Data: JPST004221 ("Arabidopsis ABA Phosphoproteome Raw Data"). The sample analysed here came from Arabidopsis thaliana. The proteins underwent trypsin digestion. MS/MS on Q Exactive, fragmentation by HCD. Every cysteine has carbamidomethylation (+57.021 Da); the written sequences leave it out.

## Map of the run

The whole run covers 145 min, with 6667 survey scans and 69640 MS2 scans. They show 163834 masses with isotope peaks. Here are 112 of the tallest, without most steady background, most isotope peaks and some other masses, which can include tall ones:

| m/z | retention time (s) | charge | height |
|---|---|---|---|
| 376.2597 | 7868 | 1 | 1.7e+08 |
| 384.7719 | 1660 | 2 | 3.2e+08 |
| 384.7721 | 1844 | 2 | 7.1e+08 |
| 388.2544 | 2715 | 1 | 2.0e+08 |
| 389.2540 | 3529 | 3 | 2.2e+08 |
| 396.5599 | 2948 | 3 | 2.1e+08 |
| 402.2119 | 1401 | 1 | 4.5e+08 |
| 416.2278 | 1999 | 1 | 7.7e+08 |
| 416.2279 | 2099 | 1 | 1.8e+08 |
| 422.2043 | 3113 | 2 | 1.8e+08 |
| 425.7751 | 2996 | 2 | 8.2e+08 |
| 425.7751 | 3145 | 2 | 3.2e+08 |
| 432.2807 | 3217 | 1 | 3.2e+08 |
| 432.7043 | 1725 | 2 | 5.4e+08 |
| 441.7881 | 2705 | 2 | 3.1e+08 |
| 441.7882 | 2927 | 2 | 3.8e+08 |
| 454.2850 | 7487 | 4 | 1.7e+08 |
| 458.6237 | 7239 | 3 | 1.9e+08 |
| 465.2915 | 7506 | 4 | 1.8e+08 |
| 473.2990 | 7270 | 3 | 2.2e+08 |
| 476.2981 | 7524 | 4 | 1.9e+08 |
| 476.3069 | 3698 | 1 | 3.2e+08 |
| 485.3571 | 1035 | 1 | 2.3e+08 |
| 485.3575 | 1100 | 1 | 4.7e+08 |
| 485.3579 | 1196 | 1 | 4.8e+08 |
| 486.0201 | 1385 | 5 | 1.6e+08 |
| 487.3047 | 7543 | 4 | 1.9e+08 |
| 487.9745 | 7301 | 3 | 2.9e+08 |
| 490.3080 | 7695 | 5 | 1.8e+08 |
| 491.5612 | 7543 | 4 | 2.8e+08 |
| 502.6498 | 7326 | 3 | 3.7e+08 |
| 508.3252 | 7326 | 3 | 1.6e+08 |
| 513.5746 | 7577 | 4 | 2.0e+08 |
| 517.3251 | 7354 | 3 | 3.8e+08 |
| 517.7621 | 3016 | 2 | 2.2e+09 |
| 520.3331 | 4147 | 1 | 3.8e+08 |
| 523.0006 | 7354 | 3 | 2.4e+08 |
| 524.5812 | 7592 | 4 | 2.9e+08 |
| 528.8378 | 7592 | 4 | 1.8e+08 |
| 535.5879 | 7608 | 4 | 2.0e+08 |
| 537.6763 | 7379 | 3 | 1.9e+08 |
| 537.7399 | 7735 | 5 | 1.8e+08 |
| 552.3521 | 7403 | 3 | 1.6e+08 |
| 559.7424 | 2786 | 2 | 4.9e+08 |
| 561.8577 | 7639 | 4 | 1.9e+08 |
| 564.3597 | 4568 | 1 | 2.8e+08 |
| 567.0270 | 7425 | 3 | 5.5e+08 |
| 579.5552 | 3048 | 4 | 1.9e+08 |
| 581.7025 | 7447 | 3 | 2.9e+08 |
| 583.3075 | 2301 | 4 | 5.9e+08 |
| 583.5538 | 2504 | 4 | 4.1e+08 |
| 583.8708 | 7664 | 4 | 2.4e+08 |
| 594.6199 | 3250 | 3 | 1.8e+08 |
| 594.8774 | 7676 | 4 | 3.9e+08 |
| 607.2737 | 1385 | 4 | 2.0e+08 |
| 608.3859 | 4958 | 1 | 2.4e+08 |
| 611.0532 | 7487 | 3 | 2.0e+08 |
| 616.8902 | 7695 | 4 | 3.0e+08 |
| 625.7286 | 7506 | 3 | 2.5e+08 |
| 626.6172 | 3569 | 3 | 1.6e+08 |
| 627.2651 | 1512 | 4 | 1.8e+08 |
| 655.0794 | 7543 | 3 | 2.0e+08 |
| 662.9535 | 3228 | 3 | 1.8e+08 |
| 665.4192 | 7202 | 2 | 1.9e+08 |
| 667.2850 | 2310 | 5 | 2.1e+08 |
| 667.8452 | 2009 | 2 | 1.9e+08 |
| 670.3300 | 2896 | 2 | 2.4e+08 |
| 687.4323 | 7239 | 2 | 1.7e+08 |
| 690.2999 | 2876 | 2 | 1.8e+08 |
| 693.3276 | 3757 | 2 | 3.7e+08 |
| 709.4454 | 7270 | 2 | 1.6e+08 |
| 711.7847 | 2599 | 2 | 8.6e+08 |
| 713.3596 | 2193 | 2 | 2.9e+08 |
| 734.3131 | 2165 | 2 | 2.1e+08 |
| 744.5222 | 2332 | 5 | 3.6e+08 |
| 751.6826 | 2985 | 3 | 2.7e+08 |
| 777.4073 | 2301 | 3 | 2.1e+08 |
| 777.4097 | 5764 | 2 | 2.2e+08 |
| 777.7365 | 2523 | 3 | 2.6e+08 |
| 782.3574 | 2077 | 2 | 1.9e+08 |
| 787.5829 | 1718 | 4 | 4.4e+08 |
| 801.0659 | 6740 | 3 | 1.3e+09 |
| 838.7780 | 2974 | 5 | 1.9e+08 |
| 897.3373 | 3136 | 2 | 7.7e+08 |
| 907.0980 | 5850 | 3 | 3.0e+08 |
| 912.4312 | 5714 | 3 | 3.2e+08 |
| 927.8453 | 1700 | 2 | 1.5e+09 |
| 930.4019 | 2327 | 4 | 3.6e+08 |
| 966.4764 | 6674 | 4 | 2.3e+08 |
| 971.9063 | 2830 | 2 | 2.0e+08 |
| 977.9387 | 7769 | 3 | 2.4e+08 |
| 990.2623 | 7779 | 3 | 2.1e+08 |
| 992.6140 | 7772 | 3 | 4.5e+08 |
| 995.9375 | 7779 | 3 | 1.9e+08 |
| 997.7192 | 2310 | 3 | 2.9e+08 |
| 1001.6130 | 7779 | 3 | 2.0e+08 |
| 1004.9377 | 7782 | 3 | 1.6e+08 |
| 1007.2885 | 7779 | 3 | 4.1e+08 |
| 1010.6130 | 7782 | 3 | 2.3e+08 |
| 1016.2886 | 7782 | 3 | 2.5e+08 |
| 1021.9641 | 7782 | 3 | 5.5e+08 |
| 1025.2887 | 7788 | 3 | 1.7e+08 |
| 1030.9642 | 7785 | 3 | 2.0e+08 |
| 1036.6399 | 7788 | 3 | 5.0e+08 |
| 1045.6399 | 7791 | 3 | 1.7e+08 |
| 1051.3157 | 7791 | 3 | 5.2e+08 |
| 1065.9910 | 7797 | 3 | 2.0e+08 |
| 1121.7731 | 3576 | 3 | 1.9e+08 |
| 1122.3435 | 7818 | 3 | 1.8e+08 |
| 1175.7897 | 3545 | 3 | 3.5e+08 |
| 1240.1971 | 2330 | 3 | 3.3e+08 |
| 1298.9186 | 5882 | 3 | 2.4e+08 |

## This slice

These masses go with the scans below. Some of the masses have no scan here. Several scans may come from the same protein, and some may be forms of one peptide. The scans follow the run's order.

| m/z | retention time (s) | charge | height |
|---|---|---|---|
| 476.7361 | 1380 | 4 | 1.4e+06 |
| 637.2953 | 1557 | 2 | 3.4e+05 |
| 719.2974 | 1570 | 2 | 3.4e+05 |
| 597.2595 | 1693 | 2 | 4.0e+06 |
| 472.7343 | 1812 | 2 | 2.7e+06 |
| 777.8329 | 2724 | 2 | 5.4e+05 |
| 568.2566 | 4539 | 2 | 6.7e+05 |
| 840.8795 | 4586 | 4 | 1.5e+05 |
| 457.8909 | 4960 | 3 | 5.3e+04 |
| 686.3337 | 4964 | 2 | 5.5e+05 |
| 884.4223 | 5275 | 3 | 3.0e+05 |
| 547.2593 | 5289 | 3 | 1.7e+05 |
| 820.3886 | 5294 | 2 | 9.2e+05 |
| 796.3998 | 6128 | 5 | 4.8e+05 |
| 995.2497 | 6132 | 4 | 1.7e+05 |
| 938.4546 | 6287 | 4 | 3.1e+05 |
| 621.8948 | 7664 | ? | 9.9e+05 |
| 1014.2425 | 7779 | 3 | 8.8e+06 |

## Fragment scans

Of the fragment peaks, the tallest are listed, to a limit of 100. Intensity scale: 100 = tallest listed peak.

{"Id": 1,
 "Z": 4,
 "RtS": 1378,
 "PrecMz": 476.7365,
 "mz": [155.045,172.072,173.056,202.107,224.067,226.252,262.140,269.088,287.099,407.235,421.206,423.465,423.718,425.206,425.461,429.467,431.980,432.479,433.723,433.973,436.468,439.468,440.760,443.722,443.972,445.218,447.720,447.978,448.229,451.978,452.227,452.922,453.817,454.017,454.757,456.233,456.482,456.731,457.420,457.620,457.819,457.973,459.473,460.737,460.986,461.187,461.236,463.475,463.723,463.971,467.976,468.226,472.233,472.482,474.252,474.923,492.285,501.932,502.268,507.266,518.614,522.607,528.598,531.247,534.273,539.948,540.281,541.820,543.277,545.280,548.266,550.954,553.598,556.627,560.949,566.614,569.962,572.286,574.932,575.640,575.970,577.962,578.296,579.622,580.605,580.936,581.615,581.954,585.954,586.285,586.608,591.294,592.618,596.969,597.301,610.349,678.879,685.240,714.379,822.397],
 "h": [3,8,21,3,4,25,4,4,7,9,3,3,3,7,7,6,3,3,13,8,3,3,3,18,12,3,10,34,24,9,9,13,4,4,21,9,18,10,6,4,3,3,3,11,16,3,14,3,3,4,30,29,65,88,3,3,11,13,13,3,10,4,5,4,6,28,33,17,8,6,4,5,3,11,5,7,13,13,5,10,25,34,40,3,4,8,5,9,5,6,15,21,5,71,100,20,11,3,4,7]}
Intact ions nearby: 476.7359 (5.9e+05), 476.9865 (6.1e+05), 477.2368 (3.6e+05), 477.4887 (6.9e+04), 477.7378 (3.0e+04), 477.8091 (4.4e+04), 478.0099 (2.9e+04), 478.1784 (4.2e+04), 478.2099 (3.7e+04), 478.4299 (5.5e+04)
Leading candidate: N(deam)GNNM(ox)HHVIRPLQNDK
Certainty: leaning, 65%
Not ruled out: NGN(deam)NM(ox)HHVIRPLQNDK (doubtful, 25%); NGNN(deam)M(ox)HHVIRPLQNDK (doubtful, 5%)
These differ only in where the modification sits.
Matched peaks, assuming the first:
ion	m/z
b2-H2O	155.045
b2	173.056
y2	262.140
b3-H2O	269.088
b3	287.099
y10(3+)	407.235
y14(4+)	433.723
y14(4+) iso1	433.973
y15(4+)	447.978
y15(4+) iso1	448.229
y11(3+)	452.922
parent-CH4SO(4+)	460.737
parent-CH4SO(4+) iso1	460.986
b8(2+)	461.187
parent-CH4SO(4+) iso2	461.236
parent-H2O(4+)	472.233
parent-NH3(4+)	472.482
y8(2+)	492.285
y12(3+)	501.932
y12(3+) iso1	502.268
y13(3+)	539.948
y13(3+) iso1	540.281
y9(2+)	541.820
b14(3+)	548.266
y14(3+)	577.962
y14(3+) iso1	578.296
b15(3+)	586.608
y15(3+)	596.969
y15(3+) iso1	597.301
y10(2+)	610.349
y11(2+)	678.879
b6	685.240
y6	714.379

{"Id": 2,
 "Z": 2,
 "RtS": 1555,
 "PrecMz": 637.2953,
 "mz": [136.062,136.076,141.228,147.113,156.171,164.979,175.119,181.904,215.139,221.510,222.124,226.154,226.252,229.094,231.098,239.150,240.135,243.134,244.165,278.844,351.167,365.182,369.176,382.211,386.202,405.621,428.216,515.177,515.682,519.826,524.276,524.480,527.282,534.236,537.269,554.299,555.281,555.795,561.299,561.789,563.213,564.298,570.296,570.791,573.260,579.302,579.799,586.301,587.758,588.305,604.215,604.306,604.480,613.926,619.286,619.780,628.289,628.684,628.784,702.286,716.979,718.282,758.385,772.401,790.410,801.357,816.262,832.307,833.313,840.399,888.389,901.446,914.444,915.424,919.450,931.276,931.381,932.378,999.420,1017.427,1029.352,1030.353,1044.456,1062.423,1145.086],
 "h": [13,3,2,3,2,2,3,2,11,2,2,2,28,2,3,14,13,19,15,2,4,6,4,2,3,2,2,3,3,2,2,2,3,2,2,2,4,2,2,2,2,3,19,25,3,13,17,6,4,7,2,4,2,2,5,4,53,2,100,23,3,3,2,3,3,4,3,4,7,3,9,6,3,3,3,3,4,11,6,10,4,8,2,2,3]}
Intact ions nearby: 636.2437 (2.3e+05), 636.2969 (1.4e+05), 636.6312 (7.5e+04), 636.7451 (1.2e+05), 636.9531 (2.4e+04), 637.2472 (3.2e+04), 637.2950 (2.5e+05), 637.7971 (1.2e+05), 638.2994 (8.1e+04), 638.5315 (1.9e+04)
Leading candidate: QKESVGFSS(ph)PK
Certainty: leaning, 80%
Not ruled out: QKESVGFS(ph)SPK (doubtful, 20%)
These differ only in where the modification sits.
Matched peaks, assuming the first:
ion	m/z
y1	147.113
y2-H2O	226.154
b2-H2O	239.150
b2-NH3	240.135
y2	244.165
b3-NH3	369.176
b3	386.202
y10-H3PO4(2+)	524.276
b5-H2O	554.299
b5-NH3	555.281
y10(2+)	573.260
parent-H3PO4(2+)	588.305
y6-H3PO4	604.306
parent-H2O(2+)	628.289
parent-NH3(2+)	628.784
y6	702.286
b7-H2O	758.385
y8-H3PO4	790.410
y7	801.357
y8	888.389
y9-H3PO4	919.450
y9-H2O	999.420
y9	1017.427

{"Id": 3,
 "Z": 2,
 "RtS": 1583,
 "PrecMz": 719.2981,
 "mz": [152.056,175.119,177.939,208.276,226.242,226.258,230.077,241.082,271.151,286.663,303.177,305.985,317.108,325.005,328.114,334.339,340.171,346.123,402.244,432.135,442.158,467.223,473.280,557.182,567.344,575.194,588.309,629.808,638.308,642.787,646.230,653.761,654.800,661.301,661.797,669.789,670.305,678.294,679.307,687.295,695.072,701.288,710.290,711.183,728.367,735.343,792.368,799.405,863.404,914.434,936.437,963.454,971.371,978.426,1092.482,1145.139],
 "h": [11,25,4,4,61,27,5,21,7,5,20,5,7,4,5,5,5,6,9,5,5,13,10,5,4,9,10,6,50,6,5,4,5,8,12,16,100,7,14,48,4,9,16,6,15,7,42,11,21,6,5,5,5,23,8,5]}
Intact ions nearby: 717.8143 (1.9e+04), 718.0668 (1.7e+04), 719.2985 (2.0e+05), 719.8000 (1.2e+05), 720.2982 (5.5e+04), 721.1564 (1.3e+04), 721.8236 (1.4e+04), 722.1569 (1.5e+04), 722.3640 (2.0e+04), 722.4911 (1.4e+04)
Leading candidate: (ac)-TDSNDAGM(ox)DAVQR
Certainty: confident, 99%
Matched peaks:
ion	m/z
y1	175.119
b2-H2O	241.082
y2	303.177
int DSN	317.108
b3-H2O	328.114
b3	346.123
y3	402.244
int DSND	432.135
b4-H2O	442.158
y4	473.280
b5-H2O	557.182
b5	575.194
y5	588.309
b6	646.230
parent-CH4SO(2+)	687.295
parent-H2O(2+)	710.290
y7-CH4SO	728.367
y6	735.343
y7	792.368
y8-CH4SO	799.405
y8	863.404
y9-CH4SO	914.434
y9	978.426
y10	1092.482

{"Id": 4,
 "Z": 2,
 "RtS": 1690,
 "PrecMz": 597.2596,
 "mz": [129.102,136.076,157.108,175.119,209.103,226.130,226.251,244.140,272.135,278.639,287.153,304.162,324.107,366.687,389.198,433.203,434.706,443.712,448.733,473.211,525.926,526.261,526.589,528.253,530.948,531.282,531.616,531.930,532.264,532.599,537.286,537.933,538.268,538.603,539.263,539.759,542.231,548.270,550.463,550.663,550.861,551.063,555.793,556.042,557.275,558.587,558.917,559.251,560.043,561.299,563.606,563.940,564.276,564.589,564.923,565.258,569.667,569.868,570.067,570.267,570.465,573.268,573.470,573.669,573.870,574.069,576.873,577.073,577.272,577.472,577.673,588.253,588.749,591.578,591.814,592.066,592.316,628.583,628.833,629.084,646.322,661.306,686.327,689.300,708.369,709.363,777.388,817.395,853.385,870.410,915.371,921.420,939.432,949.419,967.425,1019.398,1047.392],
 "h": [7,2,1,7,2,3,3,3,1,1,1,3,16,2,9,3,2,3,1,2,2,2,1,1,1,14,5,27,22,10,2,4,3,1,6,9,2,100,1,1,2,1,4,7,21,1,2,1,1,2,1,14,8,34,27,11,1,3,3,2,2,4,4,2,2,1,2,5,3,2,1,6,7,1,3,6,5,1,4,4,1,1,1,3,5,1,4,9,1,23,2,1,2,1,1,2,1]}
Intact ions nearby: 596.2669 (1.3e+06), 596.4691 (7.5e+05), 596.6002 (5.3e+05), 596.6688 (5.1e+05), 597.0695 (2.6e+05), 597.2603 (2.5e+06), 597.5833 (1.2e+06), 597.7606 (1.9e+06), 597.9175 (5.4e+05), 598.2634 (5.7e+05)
Leading candidate: RS(ph)PSFSYNR
Certainty: confident, 99%
Matched peaks:
ion	m/z
immonium Y	136.076
y1-H2O	157.108
y1	175.119
b2-H3PO4	226.130
y2-NH3	272.135
b2	324.107
parent-H3PO4(2+)	548.270
parent-H2O(2+)	588.253
parent-NH3(2+)	588.749
y5	686.327
y7-NH3	853.385
y7	870.410
b8-H3PO4	921.420
y8-H3PO4	939.432
b8	1019.398

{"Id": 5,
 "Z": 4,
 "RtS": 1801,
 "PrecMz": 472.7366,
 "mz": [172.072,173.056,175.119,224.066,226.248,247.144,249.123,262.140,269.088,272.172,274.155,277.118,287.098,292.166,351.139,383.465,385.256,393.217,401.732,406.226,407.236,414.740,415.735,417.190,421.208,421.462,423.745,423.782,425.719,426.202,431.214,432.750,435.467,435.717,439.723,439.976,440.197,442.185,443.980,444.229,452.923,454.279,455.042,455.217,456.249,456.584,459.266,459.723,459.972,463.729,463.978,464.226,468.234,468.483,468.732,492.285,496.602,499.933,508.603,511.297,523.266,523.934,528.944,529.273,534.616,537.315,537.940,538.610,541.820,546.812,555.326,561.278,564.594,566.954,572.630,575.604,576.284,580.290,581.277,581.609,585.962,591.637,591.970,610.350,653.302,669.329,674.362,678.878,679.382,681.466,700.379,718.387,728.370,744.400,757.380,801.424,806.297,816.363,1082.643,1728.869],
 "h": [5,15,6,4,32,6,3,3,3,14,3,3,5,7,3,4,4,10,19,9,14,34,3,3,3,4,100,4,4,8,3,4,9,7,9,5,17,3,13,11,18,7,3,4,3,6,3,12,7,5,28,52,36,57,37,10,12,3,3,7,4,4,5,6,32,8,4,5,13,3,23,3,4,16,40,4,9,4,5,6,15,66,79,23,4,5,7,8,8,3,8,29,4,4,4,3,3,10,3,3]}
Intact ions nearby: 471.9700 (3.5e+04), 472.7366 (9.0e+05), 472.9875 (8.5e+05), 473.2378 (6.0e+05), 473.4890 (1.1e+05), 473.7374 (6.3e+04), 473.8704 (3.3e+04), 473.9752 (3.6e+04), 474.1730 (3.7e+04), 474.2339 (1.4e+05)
Leading candidate: N(deam)GNNMHHVIRPLQNDK
Certainty: fairly confident, 85%
Not ruled out: NGN(deam)NMHHVIRPLQNDK (doubtful, 10%)
These differ only in where the modification sits.
Matched peaks, assuming the first:
ion	m/z
b2	173.056
y2	262.140
b3-H2O	269.088
b3	287.098
y10(3+)	407.236
y15(4+)	443.980
y15(4+) iso1	444.229
y11(3+)	452.923
parent-H2O(4+)	468.234
parent-NH3(4+)	468.483
parent-NH3(4+) iso1	468.732
y8(2+)	492.285
y12(3+)	496.602
y13(3+)	534.616
y9(2+)	541.820
y14(3+)	572.630
b15(3+)	581.277
b15(3+) iso1	581.609
y15(3+)	591.637
y15(3+) iso1	591.970
y10(2+)	610.350
y11(2+)	678.878
y11(2+) iso1	679.382
y12(2+)	744.400
y13(2+)	801.424
b7	806.297

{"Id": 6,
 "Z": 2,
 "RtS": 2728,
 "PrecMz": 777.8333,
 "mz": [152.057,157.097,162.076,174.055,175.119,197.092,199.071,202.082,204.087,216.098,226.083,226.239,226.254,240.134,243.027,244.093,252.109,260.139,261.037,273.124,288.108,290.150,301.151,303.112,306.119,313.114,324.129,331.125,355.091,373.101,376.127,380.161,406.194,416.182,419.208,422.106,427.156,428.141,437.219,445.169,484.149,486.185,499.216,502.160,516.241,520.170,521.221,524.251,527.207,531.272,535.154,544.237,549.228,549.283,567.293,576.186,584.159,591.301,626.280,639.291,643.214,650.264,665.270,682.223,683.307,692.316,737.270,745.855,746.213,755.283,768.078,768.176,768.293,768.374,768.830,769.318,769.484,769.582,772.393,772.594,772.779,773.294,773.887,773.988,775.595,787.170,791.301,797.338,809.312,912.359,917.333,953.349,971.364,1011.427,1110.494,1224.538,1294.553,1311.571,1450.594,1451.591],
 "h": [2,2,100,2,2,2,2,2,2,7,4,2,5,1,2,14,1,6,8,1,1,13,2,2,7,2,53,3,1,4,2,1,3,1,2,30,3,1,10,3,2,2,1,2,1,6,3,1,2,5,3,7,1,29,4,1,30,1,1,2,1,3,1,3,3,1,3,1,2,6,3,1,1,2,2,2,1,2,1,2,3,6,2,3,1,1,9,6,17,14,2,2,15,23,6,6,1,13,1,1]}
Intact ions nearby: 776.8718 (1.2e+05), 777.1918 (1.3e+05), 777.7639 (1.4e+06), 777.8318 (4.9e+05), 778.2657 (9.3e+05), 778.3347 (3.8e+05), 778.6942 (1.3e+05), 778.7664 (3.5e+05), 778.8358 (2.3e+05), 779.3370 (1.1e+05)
Leading candidate: NESNVVDFEDSGDK
Certainty: confident, 99%
Matched peaks:
ion	m/z
a2	216.098
b2-H2O	226.083
b2	244.093
y3-H2O	301.151
b3-H2O	313.114
b3	331.125
y4	406.194
b4-H2O	427.156
b4-NH3	428.141
b4	445.169
a5	516.241
y5	521.221
b5-NH3	527.207
b5	544.237
b6-NH3	626.280
y6	650.264
parent-H2O(2+)	768.830
parent-NH3(2+)	769.318
y7	797.338
y8	912.359
y9	1011.427
y10	1110.494
y11	1224.538
y12-NH3	1294.553
y12	1311.571

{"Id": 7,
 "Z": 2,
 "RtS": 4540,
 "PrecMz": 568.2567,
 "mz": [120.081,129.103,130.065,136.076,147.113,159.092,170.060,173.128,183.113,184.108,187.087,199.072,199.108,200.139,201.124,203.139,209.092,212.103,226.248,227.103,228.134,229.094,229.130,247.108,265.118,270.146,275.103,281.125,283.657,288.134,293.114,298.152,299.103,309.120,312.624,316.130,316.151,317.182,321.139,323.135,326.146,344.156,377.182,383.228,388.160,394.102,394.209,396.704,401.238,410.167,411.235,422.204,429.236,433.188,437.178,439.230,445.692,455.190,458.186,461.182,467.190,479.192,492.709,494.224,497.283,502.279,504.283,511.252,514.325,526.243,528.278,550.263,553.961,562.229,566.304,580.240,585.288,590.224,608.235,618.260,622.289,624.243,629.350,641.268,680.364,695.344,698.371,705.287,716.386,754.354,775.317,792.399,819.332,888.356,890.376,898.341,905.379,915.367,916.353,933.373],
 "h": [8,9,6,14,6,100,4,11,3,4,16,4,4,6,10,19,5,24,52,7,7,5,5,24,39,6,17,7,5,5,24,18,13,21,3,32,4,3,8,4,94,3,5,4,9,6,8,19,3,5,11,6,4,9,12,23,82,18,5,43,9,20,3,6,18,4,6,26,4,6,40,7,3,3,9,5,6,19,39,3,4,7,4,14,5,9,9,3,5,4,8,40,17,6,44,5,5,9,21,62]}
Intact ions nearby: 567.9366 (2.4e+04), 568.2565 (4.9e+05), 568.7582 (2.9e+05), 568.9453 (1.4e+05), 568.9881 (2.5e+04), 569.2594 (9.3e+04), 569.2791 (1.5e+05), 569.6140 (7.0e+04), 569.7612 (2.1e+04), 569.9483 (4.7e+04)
Leading candidate: EYWEPNNLA
Certainty: confident, 99%
Matched peaks:
ion	m/z
immonium Y	136.076
immonium W	159.092
y2	203.139
a2	265.118
b2-H2O	275.103
b2	293.114
y3	317.182
int PNN	326.146
int PNNL	439.230
int EPNN	455.190
b3-H2O	461.182
b3	479.192
y5-NH3	511.252
y5	528.278
a4	580.240
b4-H2O	590.224
b4	608.235
b5	705.287
b6	819.332
a7	905.379
b7-H2O	915.367
b7-NH3	916.353
b7	933.373

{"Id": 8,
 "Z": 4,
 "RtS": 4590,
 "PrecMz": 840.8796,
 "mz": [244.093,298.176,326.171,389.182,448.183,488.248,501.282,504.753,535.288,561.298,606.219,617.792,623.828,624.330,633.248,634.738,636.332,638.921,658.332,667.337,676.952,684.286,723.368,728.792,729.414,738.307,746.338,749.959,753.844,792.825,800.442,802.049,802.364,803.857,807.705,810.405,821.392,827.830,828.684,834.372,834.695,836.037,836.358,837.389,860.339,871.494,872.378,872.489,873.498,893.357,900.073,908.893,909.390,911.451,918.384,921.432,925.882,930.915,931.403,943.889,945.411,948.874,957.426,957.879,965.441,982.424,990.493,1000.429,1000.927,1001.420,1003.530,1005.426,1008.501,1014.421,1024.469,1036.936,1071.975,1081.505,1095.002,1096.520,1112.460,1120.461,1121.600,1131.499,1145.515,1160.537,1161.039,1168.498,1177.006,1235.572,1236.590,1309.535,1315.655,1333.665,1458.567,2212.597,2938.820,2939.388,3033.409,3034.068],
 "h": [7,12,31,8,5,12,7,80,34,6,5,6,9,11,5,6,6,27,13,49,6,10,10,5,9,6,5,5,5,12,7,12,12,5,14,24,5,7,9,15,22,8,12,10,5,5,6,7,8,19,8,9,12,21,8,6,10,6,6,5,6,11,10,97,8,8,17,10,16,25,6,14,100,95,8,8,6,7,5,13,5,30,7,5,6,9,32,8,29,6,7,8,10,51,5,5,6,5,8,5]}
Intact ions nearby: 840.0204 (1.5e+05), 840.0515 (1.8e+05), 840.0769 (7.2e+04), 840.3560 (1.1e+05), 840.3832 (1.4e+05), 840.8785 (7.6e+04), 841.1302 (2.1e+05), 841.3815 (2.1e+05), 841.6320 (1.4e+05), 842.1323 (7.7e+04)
Leading candidate: DGM(ox)LNHPHT(ph)PIM(ox)QSNEIPDLPTSSTPYQK
Certainty: confident, 99%
Matched peaks:
ion	m/z
int NE	244.093
int IPD	326.171
int PYQ	389.182
y9(2+)	504.753
y4	535.288
y10(2+)	561.298
y5	636.332
b16(3+)	638.921
y12-H2O(2+)	658.332
y12(2+)	667.337
b6	684.286
y6	723.368
b12(2+)	728.792
b13(2+)	792.825
y7	810.405
b14-NH3(2+)	827.830
b15(2+)	893.357
b16-H3PO4(2+)	908.893
b16-H3PO4(2+) iso1	909.390
y8	911.451
b8	918.384
b16-H2O(2+)	948.874
b16(2+)	957.879
b17-H3PO4(2+)	965.441
y9-H2O	990.493
b9-H3PO4	1001.420
b17-H2O(2+)	1005.426
y9	1008.501
b17(2+)	1014.421
b19(2+)	1120.461
y10	1121.600
b20-NH3(2+)	1168.498
b20(2+)	1177.006
b11	1309.535
y12-H2O	1315.655
y12	1333.665

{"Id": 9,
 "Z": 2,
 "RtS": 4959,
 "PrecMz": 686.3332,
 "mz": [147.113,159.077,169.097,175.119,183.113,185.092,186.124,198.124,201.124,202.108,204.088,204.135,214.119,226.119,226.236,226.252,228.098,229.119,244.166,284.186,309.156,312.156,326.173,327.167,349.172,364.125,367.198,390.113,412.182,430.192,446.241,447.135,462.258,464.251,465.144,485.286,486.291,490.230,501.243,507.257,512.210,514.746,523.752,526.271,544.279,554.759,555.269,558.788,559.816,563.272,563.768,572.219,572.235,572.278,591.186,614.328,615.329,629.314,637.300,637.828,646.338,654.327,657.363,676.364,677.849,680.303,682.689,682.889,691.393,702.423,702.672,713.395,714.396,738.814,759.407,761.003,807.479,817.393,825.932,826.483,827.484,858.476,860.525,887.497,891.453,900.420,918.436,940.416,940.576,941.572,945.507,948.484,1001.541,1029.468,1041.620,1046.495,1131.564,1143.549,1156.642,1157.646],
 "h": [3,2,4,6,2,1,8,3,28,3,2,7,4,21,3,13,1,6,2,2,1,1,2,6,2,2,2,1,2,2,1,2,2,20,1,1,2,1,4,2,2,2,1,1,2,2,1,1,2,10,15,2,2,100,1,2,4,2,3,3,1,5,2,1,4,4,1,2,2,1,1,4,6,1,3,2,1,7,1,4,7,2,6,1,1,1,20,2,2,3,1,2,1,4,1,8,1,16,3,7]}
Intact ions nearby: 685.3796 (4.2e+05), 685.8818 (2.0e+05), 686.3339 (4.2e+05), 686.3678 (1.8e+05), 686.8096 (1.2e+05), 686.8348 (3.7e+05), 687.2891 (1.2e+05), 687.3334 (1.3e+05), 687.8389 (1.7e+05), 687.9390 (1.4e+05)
Leading candidate: DLPQTYW(kyn)PYGK
Certainty: fairly confident, 90%
Matched peaks:
ion	m/z
y1	147.113
y2-H2O	186.124
int PQ-CO	198.124
a2	201.124
y2	204.135
int PQ	226.119
b2	229.119
int PQT-H2O	309.156
b3	326.173
int PQT	327.167
y3	367.198
y4-H2O	446.241
y4	464.251
int PQTY	490.230
y8-H2O(2+)	514.746
y8(2+)	523.752
y9-H2O(2+)	563.272
y9-NH3(2+)	563.768
y9(2+)	572.278
y5-NH3	637.300
y5	654.327
int PQTYW(kyn)	680.303
y6	817.393
y7-H2O	900.420
y7	918.436
y8-NH3	1029.468
y8	1046.495
y9	1143.549

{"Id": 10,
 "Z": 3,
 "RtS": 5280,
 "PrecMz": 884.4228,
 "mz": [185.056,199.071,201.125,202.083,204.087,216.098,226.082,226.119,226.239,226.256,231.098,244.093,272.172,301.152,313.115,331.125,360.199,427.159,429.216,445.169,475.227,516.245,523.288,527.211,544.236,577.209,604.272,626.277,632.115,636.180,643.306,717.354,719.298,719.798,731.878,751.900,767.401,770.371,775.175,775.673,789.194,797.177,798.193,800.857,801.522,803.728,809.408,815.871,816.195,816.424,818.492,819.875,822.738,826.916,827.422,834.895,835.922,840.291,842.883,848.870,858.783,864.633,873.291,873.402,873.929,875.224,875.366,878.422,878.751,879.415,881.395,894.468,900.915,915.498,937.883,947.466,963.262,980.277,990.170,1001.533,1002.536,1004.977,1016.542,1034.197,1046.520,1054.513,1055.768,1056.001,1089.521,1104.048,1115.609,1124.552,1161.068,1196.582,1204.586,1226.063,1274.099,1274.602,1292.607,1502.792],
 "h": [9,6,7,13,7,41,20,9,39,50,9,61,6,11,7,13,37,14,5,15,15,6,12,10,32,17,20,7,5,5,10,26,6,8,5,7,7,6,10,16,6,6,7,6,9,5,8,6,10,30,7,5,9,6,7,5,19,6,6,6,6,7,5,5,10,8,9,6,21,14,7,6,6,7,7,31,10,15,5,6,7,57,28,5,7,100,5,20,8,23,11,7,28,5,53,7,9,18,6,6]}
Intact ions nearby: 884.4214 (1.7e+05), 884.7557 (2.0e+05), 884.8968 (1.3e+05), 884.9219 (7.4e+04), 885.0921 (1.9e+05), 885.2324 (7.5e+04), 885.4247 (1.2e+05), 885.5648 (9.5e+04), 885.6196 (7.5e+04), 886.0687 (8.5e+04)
Relative to scan 6, this peptide measures about 1096.59 Da heavier. The peaks in common include scan 6's b2, b3, b4 and b5. Moved by the same mass: scan 6's y4 to 1502.792 (y14 here).
Leading candidate: NESNVVDFEDSGDKVTVVLEN(deam)GQR
Certainty: confident, 99%
Matched peaks:
ion	m/z
int VT	201.125
int SN	202.083
a2	216.098
b2-H2O	226.082
b2	244.093
int SNV	301.152
b3-H2O	313.115
b3	331.125
y3	360.199
b4-H2O	427.159
b4	445.169
y4	475.227
a5	516.245
b5-NH3	527.211
b5	544.236
y5	604.272
b6-NH3	626.277
b6	643.306
y6	717.354
y14(2+)	751.900
y15(2+)	809.408
y7	816.424
y16(2+)	873.929
parent-H2O(3+)	878.422
parent-NH3(3+)	878.751
y8	915.498
y17(2+)	947.466
y18(2+)	1004.977
y9	1016.542
y19(2+)	1054.513
y20(2+)	1104.048
y10	1115.609
y21(2+)	1161.068
y22(2+)	1204.586
y14	1502.792

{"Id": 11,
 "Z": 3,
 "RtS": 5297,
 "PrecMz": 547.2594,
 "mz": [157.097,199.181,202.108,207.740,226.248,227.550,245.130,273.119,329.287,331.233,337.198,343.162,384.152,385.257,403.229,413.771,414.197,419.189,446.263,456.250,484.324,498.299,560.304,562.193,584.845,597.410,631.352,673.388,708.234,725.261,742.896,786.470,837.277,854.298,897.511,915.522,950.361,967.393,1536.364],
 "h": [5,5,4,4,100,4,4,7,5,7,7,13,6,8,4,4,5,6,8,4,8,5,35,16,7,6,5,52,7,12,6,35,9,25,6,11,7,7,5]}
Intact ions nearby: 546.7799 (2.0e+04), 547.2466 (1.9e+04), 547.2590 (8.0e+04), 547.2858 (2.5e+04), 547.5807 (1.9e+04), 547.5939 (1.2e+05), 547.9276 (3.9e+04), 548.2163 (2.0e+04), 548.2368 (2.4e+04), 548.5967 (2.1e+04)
Leading candidate: TGNECYELLNDLAK
Certainty: confident, 99%
Matched peaks:
ion	m/z
b3	273.119
y3	331.233
y6(2+)	337.198
int LND	343.162
b4-H2O	384.152
int NDLA	414.197
y4	446.263
y5	560.304
b5	562.193
y6	673.388
b6-NH3	708.234
b6	725.261
y7	786.470
b7-NH3	837.277
b7	854.298
y8-H2O	897.511
y8	915.522
b8-NH3	950.361
b8	967.393

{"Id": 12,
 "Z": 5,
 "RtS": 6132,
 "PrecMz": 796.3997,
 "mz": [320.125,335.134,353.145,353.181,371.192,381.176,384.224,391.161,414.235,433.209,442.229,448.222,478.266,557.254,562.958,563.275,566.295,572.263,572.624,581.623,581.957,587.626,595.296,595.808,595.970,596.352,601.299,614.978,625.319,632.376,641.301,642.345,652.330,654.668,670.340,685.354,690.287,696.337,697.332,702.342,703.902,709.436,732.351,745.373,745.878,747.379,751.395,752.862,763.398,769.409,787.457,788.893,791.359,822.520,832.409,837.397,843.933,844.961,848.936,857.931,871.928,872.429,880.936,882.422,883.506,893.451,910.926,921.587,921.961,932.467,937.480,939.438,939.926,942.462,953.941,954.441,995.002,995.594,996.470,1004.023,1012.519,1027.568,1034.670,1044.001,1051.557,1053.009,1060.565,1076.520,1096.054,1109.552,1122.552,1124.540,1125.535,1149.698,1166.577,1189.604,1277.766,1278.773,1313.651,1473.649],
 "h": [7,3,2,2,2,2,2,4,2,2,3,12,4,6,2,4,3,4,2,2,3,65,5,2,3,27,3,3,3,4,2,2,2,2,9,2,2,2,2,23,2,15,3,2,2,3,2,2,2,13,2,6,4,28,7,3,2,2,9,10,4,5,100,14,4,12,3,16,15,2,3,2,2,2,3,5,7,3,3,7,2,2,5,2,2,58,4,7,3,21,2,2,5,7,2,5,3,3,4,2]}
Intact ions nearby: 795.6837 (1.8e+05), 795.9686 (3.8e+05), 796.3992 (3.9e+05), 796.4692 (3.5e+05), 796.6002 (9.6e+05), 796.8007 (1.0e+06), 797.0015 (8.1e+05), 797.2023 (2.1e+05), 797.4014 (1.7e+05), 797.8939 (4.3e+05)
Leading candidate: VKFEKPSSPIHSS(ph)PLAGFDIPSSSNVLGSSIHFPM(ox)GK
Certainty: tentative, 40%
Not ruled out: VKFEKPSS(ph)PIHSSPLAGFDIPSSSNVLGSSIHFPM(ox)GK (doubtful, 30%); VKFEKPSSPIHS(ph)SPLAGFDIPSSSNVLGSSIHFPM(ox)GK (doubtful, 10%); VKFEKPS(ph)SPIHSSPLAGFDIPSSSNVLGSSIHFPM(ox)GK (doubtful, 10%)
These differ only in where the modification sits.
Matched peaks, assuming the first:
ion	m/z
int GFD	320.125
y4-CH4SO	384.224
int AGFD	391.161
int SNVL	414.235
int GFDI	433.209
int EKPS	442.229
y4	448.222
y17(3+)	587.626
y5	595.296
b16(3+)	595.970
int PLAGFD	601.299
b17(3+)	614.978
y18(3+)	625.319
b5	632.376
b19(3+)	702.342
y6	732.351
y14(2+)	745.373
y14(2+) iso1	745.878
b13(2+)	752.862
y15(2+)	788.893
y16(2+)	832.409
y17-CH4SO(2+)	848.936
b15(2+)	857.931
y17-H2O(2+)	871.928
y17-NH3(2+)	872.429
y17(2+)	880.936
b16(2+)	893.451
b17(2+)	921.961
y8	932.467
y18(2+)	937.480
b19-H3PO4(2+)	1004.023
y10-CH4SO	1012.519
b19-H2O(2+)	1044.001
b19(2+)	1053.009
b20-H3PO4(2+)	1060.565
y10	1076.520
b20(2+)	1109.552
y11	1189.604

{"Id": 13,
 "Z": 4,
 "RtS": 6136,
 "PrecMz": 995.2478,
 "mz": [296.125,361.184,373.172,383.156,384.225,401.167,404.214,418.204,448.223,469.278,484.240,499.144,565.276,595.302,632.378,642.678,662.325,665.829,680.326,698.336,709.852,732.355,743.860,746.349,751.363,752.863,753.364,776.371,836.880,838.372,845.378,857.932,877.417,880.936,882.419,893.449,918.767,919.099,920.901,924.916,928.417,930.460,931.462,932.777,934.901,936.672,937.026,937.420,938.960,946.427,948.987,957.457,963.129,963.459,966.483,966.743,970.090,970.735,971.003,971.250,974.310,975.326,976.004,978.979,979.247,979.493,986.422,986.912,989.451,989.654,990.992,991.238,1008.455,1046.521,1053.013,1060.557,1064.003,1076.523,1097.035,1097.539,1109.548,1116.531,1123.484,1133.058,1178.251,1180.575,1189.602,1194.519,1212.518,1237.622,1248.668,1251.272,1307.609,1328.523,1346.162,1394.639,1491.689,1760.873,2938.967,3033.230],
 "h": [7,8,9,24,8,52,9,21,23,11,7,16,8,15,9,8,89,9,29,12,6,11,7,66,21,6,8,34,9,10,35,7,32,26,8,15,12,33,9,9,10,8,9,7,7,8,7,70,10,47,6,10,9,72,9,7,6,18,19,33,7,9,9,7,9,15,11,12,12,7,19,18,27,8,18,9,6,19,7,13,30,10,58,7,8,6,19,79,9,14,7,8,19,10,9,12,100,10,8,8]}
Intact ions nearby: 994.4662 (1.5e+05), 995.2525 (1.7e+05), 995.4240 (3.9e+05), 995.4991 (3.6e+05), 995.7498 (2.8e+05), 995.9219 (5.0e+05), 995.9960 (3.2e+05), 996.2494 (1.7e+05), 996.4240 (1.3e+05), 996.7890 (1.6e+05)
Leading candidate: VKFEKPSS(ph)PIHSSPLAGFDIPSSSNVLGSSIHFPM(ox)GK
Certainty: leaning, 65%
Not ruled out: VKFEKPS(ph)SPIHSSPLAGFDIPSSSNVLGSSIHFPM(ox)GK (doubtful, 15%); VKFEKPSSPIHSS(ph)PLAGFDIPSSSNVLGSSIHFPM(ox)GK (doubtful, 5%)
These differ only in where the modification sits.
Matched peaks, assuming the first:
ion	m/z
y4-CH4SO	384.225
y4	448.223
b5	632.378
b11(2+)	665.829
y6	732.355
b13-H2O(2+)	743.860
b13(2+)	752.863
b13(2+) iso1	753.364
b15(2+)	857.932
y17(2+)	880.936
b16(2+)	893.449
b26(3+)	930.460
parent-H3PO4(4+)	970.735
parent-CH4SO(4+)	979.247
parent-CH4SO(4+) iso1	979.493
parent-NH3(4+)	990.992
parent-NH3(4+) iso1	991.238
b19(2+)	1053.013
b20-H3PO4(2+)	1060.557
y10	1076.523
y21(2+)	1097.035
y21(2+) iso1	1097.539
b20(2+)	1109.548
y23-NH3(2+)	1180.575
y11	1189.602
y24(2+)	1237.622
y17	1760.873

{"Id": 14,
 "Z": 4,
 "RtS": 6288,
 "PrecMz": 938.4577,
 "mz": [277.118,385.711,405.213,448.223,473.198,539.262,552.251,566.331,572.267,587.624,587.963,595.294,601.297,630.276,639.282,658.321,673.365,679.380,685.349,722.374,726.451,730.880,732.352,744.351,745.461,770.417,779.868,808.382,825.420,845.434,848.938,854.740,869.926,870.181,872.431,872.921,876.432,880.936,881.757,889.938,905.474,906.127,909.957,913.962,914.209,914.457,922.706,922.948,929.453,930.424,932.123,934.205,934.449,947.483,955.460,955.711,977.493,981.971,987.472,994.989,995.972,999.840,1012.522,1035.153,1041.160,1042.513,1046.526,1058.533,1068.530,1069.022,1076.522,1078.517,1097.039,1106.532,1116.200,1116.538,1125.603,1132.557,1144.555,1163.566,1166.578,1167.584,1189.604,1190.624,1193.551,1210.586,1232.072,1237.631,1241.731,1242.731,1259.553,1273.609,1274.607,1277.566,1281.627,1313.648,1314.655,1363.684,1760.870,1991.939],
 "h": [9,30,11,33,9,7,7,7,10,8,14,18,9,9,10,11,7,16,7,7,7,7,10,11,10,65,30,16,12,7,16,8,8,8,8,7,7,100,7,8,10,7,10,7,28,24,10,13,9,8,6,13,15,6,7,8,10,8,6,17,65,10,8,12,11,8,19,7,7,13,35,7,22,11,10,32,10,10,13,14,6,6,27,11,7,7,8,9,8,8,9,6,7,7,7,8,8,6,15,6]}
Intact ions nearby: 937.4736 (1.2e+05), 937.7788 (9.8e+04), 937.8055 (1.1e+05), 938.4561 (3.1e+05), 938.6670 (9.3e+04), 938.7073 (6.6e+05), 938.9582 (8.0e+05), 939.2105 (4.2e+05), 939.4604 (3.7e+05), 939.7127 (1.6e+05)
Leading candidate: FEKPSS(ph)PIHSSPLAGFDIPSSSNVLGSSIHFPM(ox)GK
Certainty: leaning, 75%
Not ruled out: FEKPS(ph)SPIHSSPLAGFDIPSSSNVLGSSIHFPM(ox)GK (doubtful, 20%)
These differ only in where the modification sits.
Matched peaks, assuming the first:
ion	m/z
b2	277.118
b3	405.213
y4	448.223
int PSSSN	473.198
b15(3+)	539.262
b9(2+)	552.251
b5-NH3	572.267
y17(3+)	587.624
y17(3+) iso1	587.963
y5	595.294
int PLAGFD	601.297
b11-H2O(2+)	630.276
b11(2+)	639.282
b6-H3PO4	658.321
b14-H3PO4(2+)	730.880
y6	732.352
b13(2+)	744.351
b14(2+)	779.868
b15(2+)	808.382
y24(3+)	825.420
y7	845.434
y17-CH4SO(2+)	848.938
b24(3+)	854.740
y17-NH3(2+)	872.431
b16-H2O(2+)	872.921
y17(2+)	880.936
parent-H3PO4(4+)	913.962
parent-H3PO4(4+) iso1	914.209
y8-H2O	914.457
b17-H2O(2+)	930.424
parent-NH3(4+)	934.205
parent-NH3(4+) iso1	934.449
y19(2+)	994.989
b18(2+)	995.972
y10-CH4SO	1012.522
y20(2+)	1068.530
y10	1076.522
y21(2+)	1097.039
y32(3+)	1116.200
y32(3+) iso1	1116.538
y11-CH4SO	1125.603
y22(2+)	1132.557
y11	1189.604
b23(2+)	1232.072
y24(2+)	1237.631
b11-H2O	1259.553
b11	1277.566
y17	1760.870

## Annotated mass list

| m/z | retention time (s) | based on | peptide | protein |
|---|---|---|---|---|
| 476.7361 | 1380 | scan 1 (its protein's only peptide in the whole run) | N(deam)GNNM(ox)HHVIRPLQNDK (site uncertain) | CCZ1A (rests on one peptide) |
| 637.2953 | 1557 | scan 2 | QKESVGFSS(ph)PK (site uncertain) | hypothetical protein (A0A7G2F7D7) |
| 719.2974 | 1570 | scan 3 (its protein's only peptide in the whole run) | (ac)-TDSNDAGM(ox)DAVQR | IPP1 (rests on one peptide) |
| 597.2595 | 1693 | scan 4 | RS(ph)PSFSYNR | hypothetical protein (A0A7G2F7D7) |
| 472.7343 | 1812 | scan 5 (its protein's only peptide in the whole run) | N(deam)GNNMHHVIRPLQNDK (site uncertain) | CCZ1A (rests on one peptide) |
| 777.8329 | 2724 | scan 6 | NESNVVDFEDSGDK | ZEP |
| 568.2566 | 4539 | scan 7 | EYWEPNNLA | ESM1 |
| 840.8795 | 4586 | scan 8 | DGM(ox)LNHPHT(ph)PIM(ox)QSNEIPDLPTSSTPYQK | hypothetical protein (A0A7G2F7D7) |
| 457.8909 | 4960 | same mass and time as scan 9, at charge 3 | DLPQTYW(kyn)PYGK | ESM1 |
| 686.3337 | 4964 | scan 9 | DLPQTYW(kyn)PYGK | ESM1 |
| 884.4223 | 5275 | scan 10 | NESNVVDFEDSGDKVTVVLEN(deam)GQR | ZEP |
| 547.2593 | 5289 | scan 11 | TGNECYELLNDLAK | ESM1 |
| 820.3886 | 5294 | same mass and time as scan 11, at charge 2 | TGNECYELLNDLAK | ESM1 |
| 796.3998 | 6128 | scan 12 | VKFEKPSSPIHSS(ph)PLAGFDIPSSSNVLGSSIHFPM(ox)GK (site uncertain) | hypothetical protein (A0A7G2F7D7) |
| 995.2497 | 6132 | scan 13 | VKFEKPSS(ph)PIHSSPLAGFDIPSSSNVLGSSIHFPM(ox)GK (site uncertain) | hypothetical protein (A0A7G2F7D7) |
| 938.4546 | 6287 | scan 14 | FEKPSS(ph)PIHSSPLAGFDIPSSSNVLGSSIHFPM(ox)GK (site uncertain) | hypothetical protein (A0A7G2F7D7) |
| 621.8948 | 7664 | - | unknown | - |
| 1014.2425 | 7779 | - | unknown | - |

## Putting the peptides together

- Scans 2, 4, 8, 12, 13 and 14: 5 peptides of hypothetical protein (AT9943_LOCUS19050, A0A7G2F7D7). These scans cover residues 93-129, 288-298, 422-450 and 853-861 of its 1323 residues.
- Scans 6 and 10: 2 peptides of Zeaxanthin epoxidase, chloroplastic (ZEP, Q9FGC7). These scans cover residues 210-233 of its 667 residues.
- Scans 7, 9 and 11: 3 peptides of GDSL esterase/lipase ESM1 (ESM1, Q9LJG3). These scans cover residues 58-68, 225-238 and 367-375 of its 392 residues.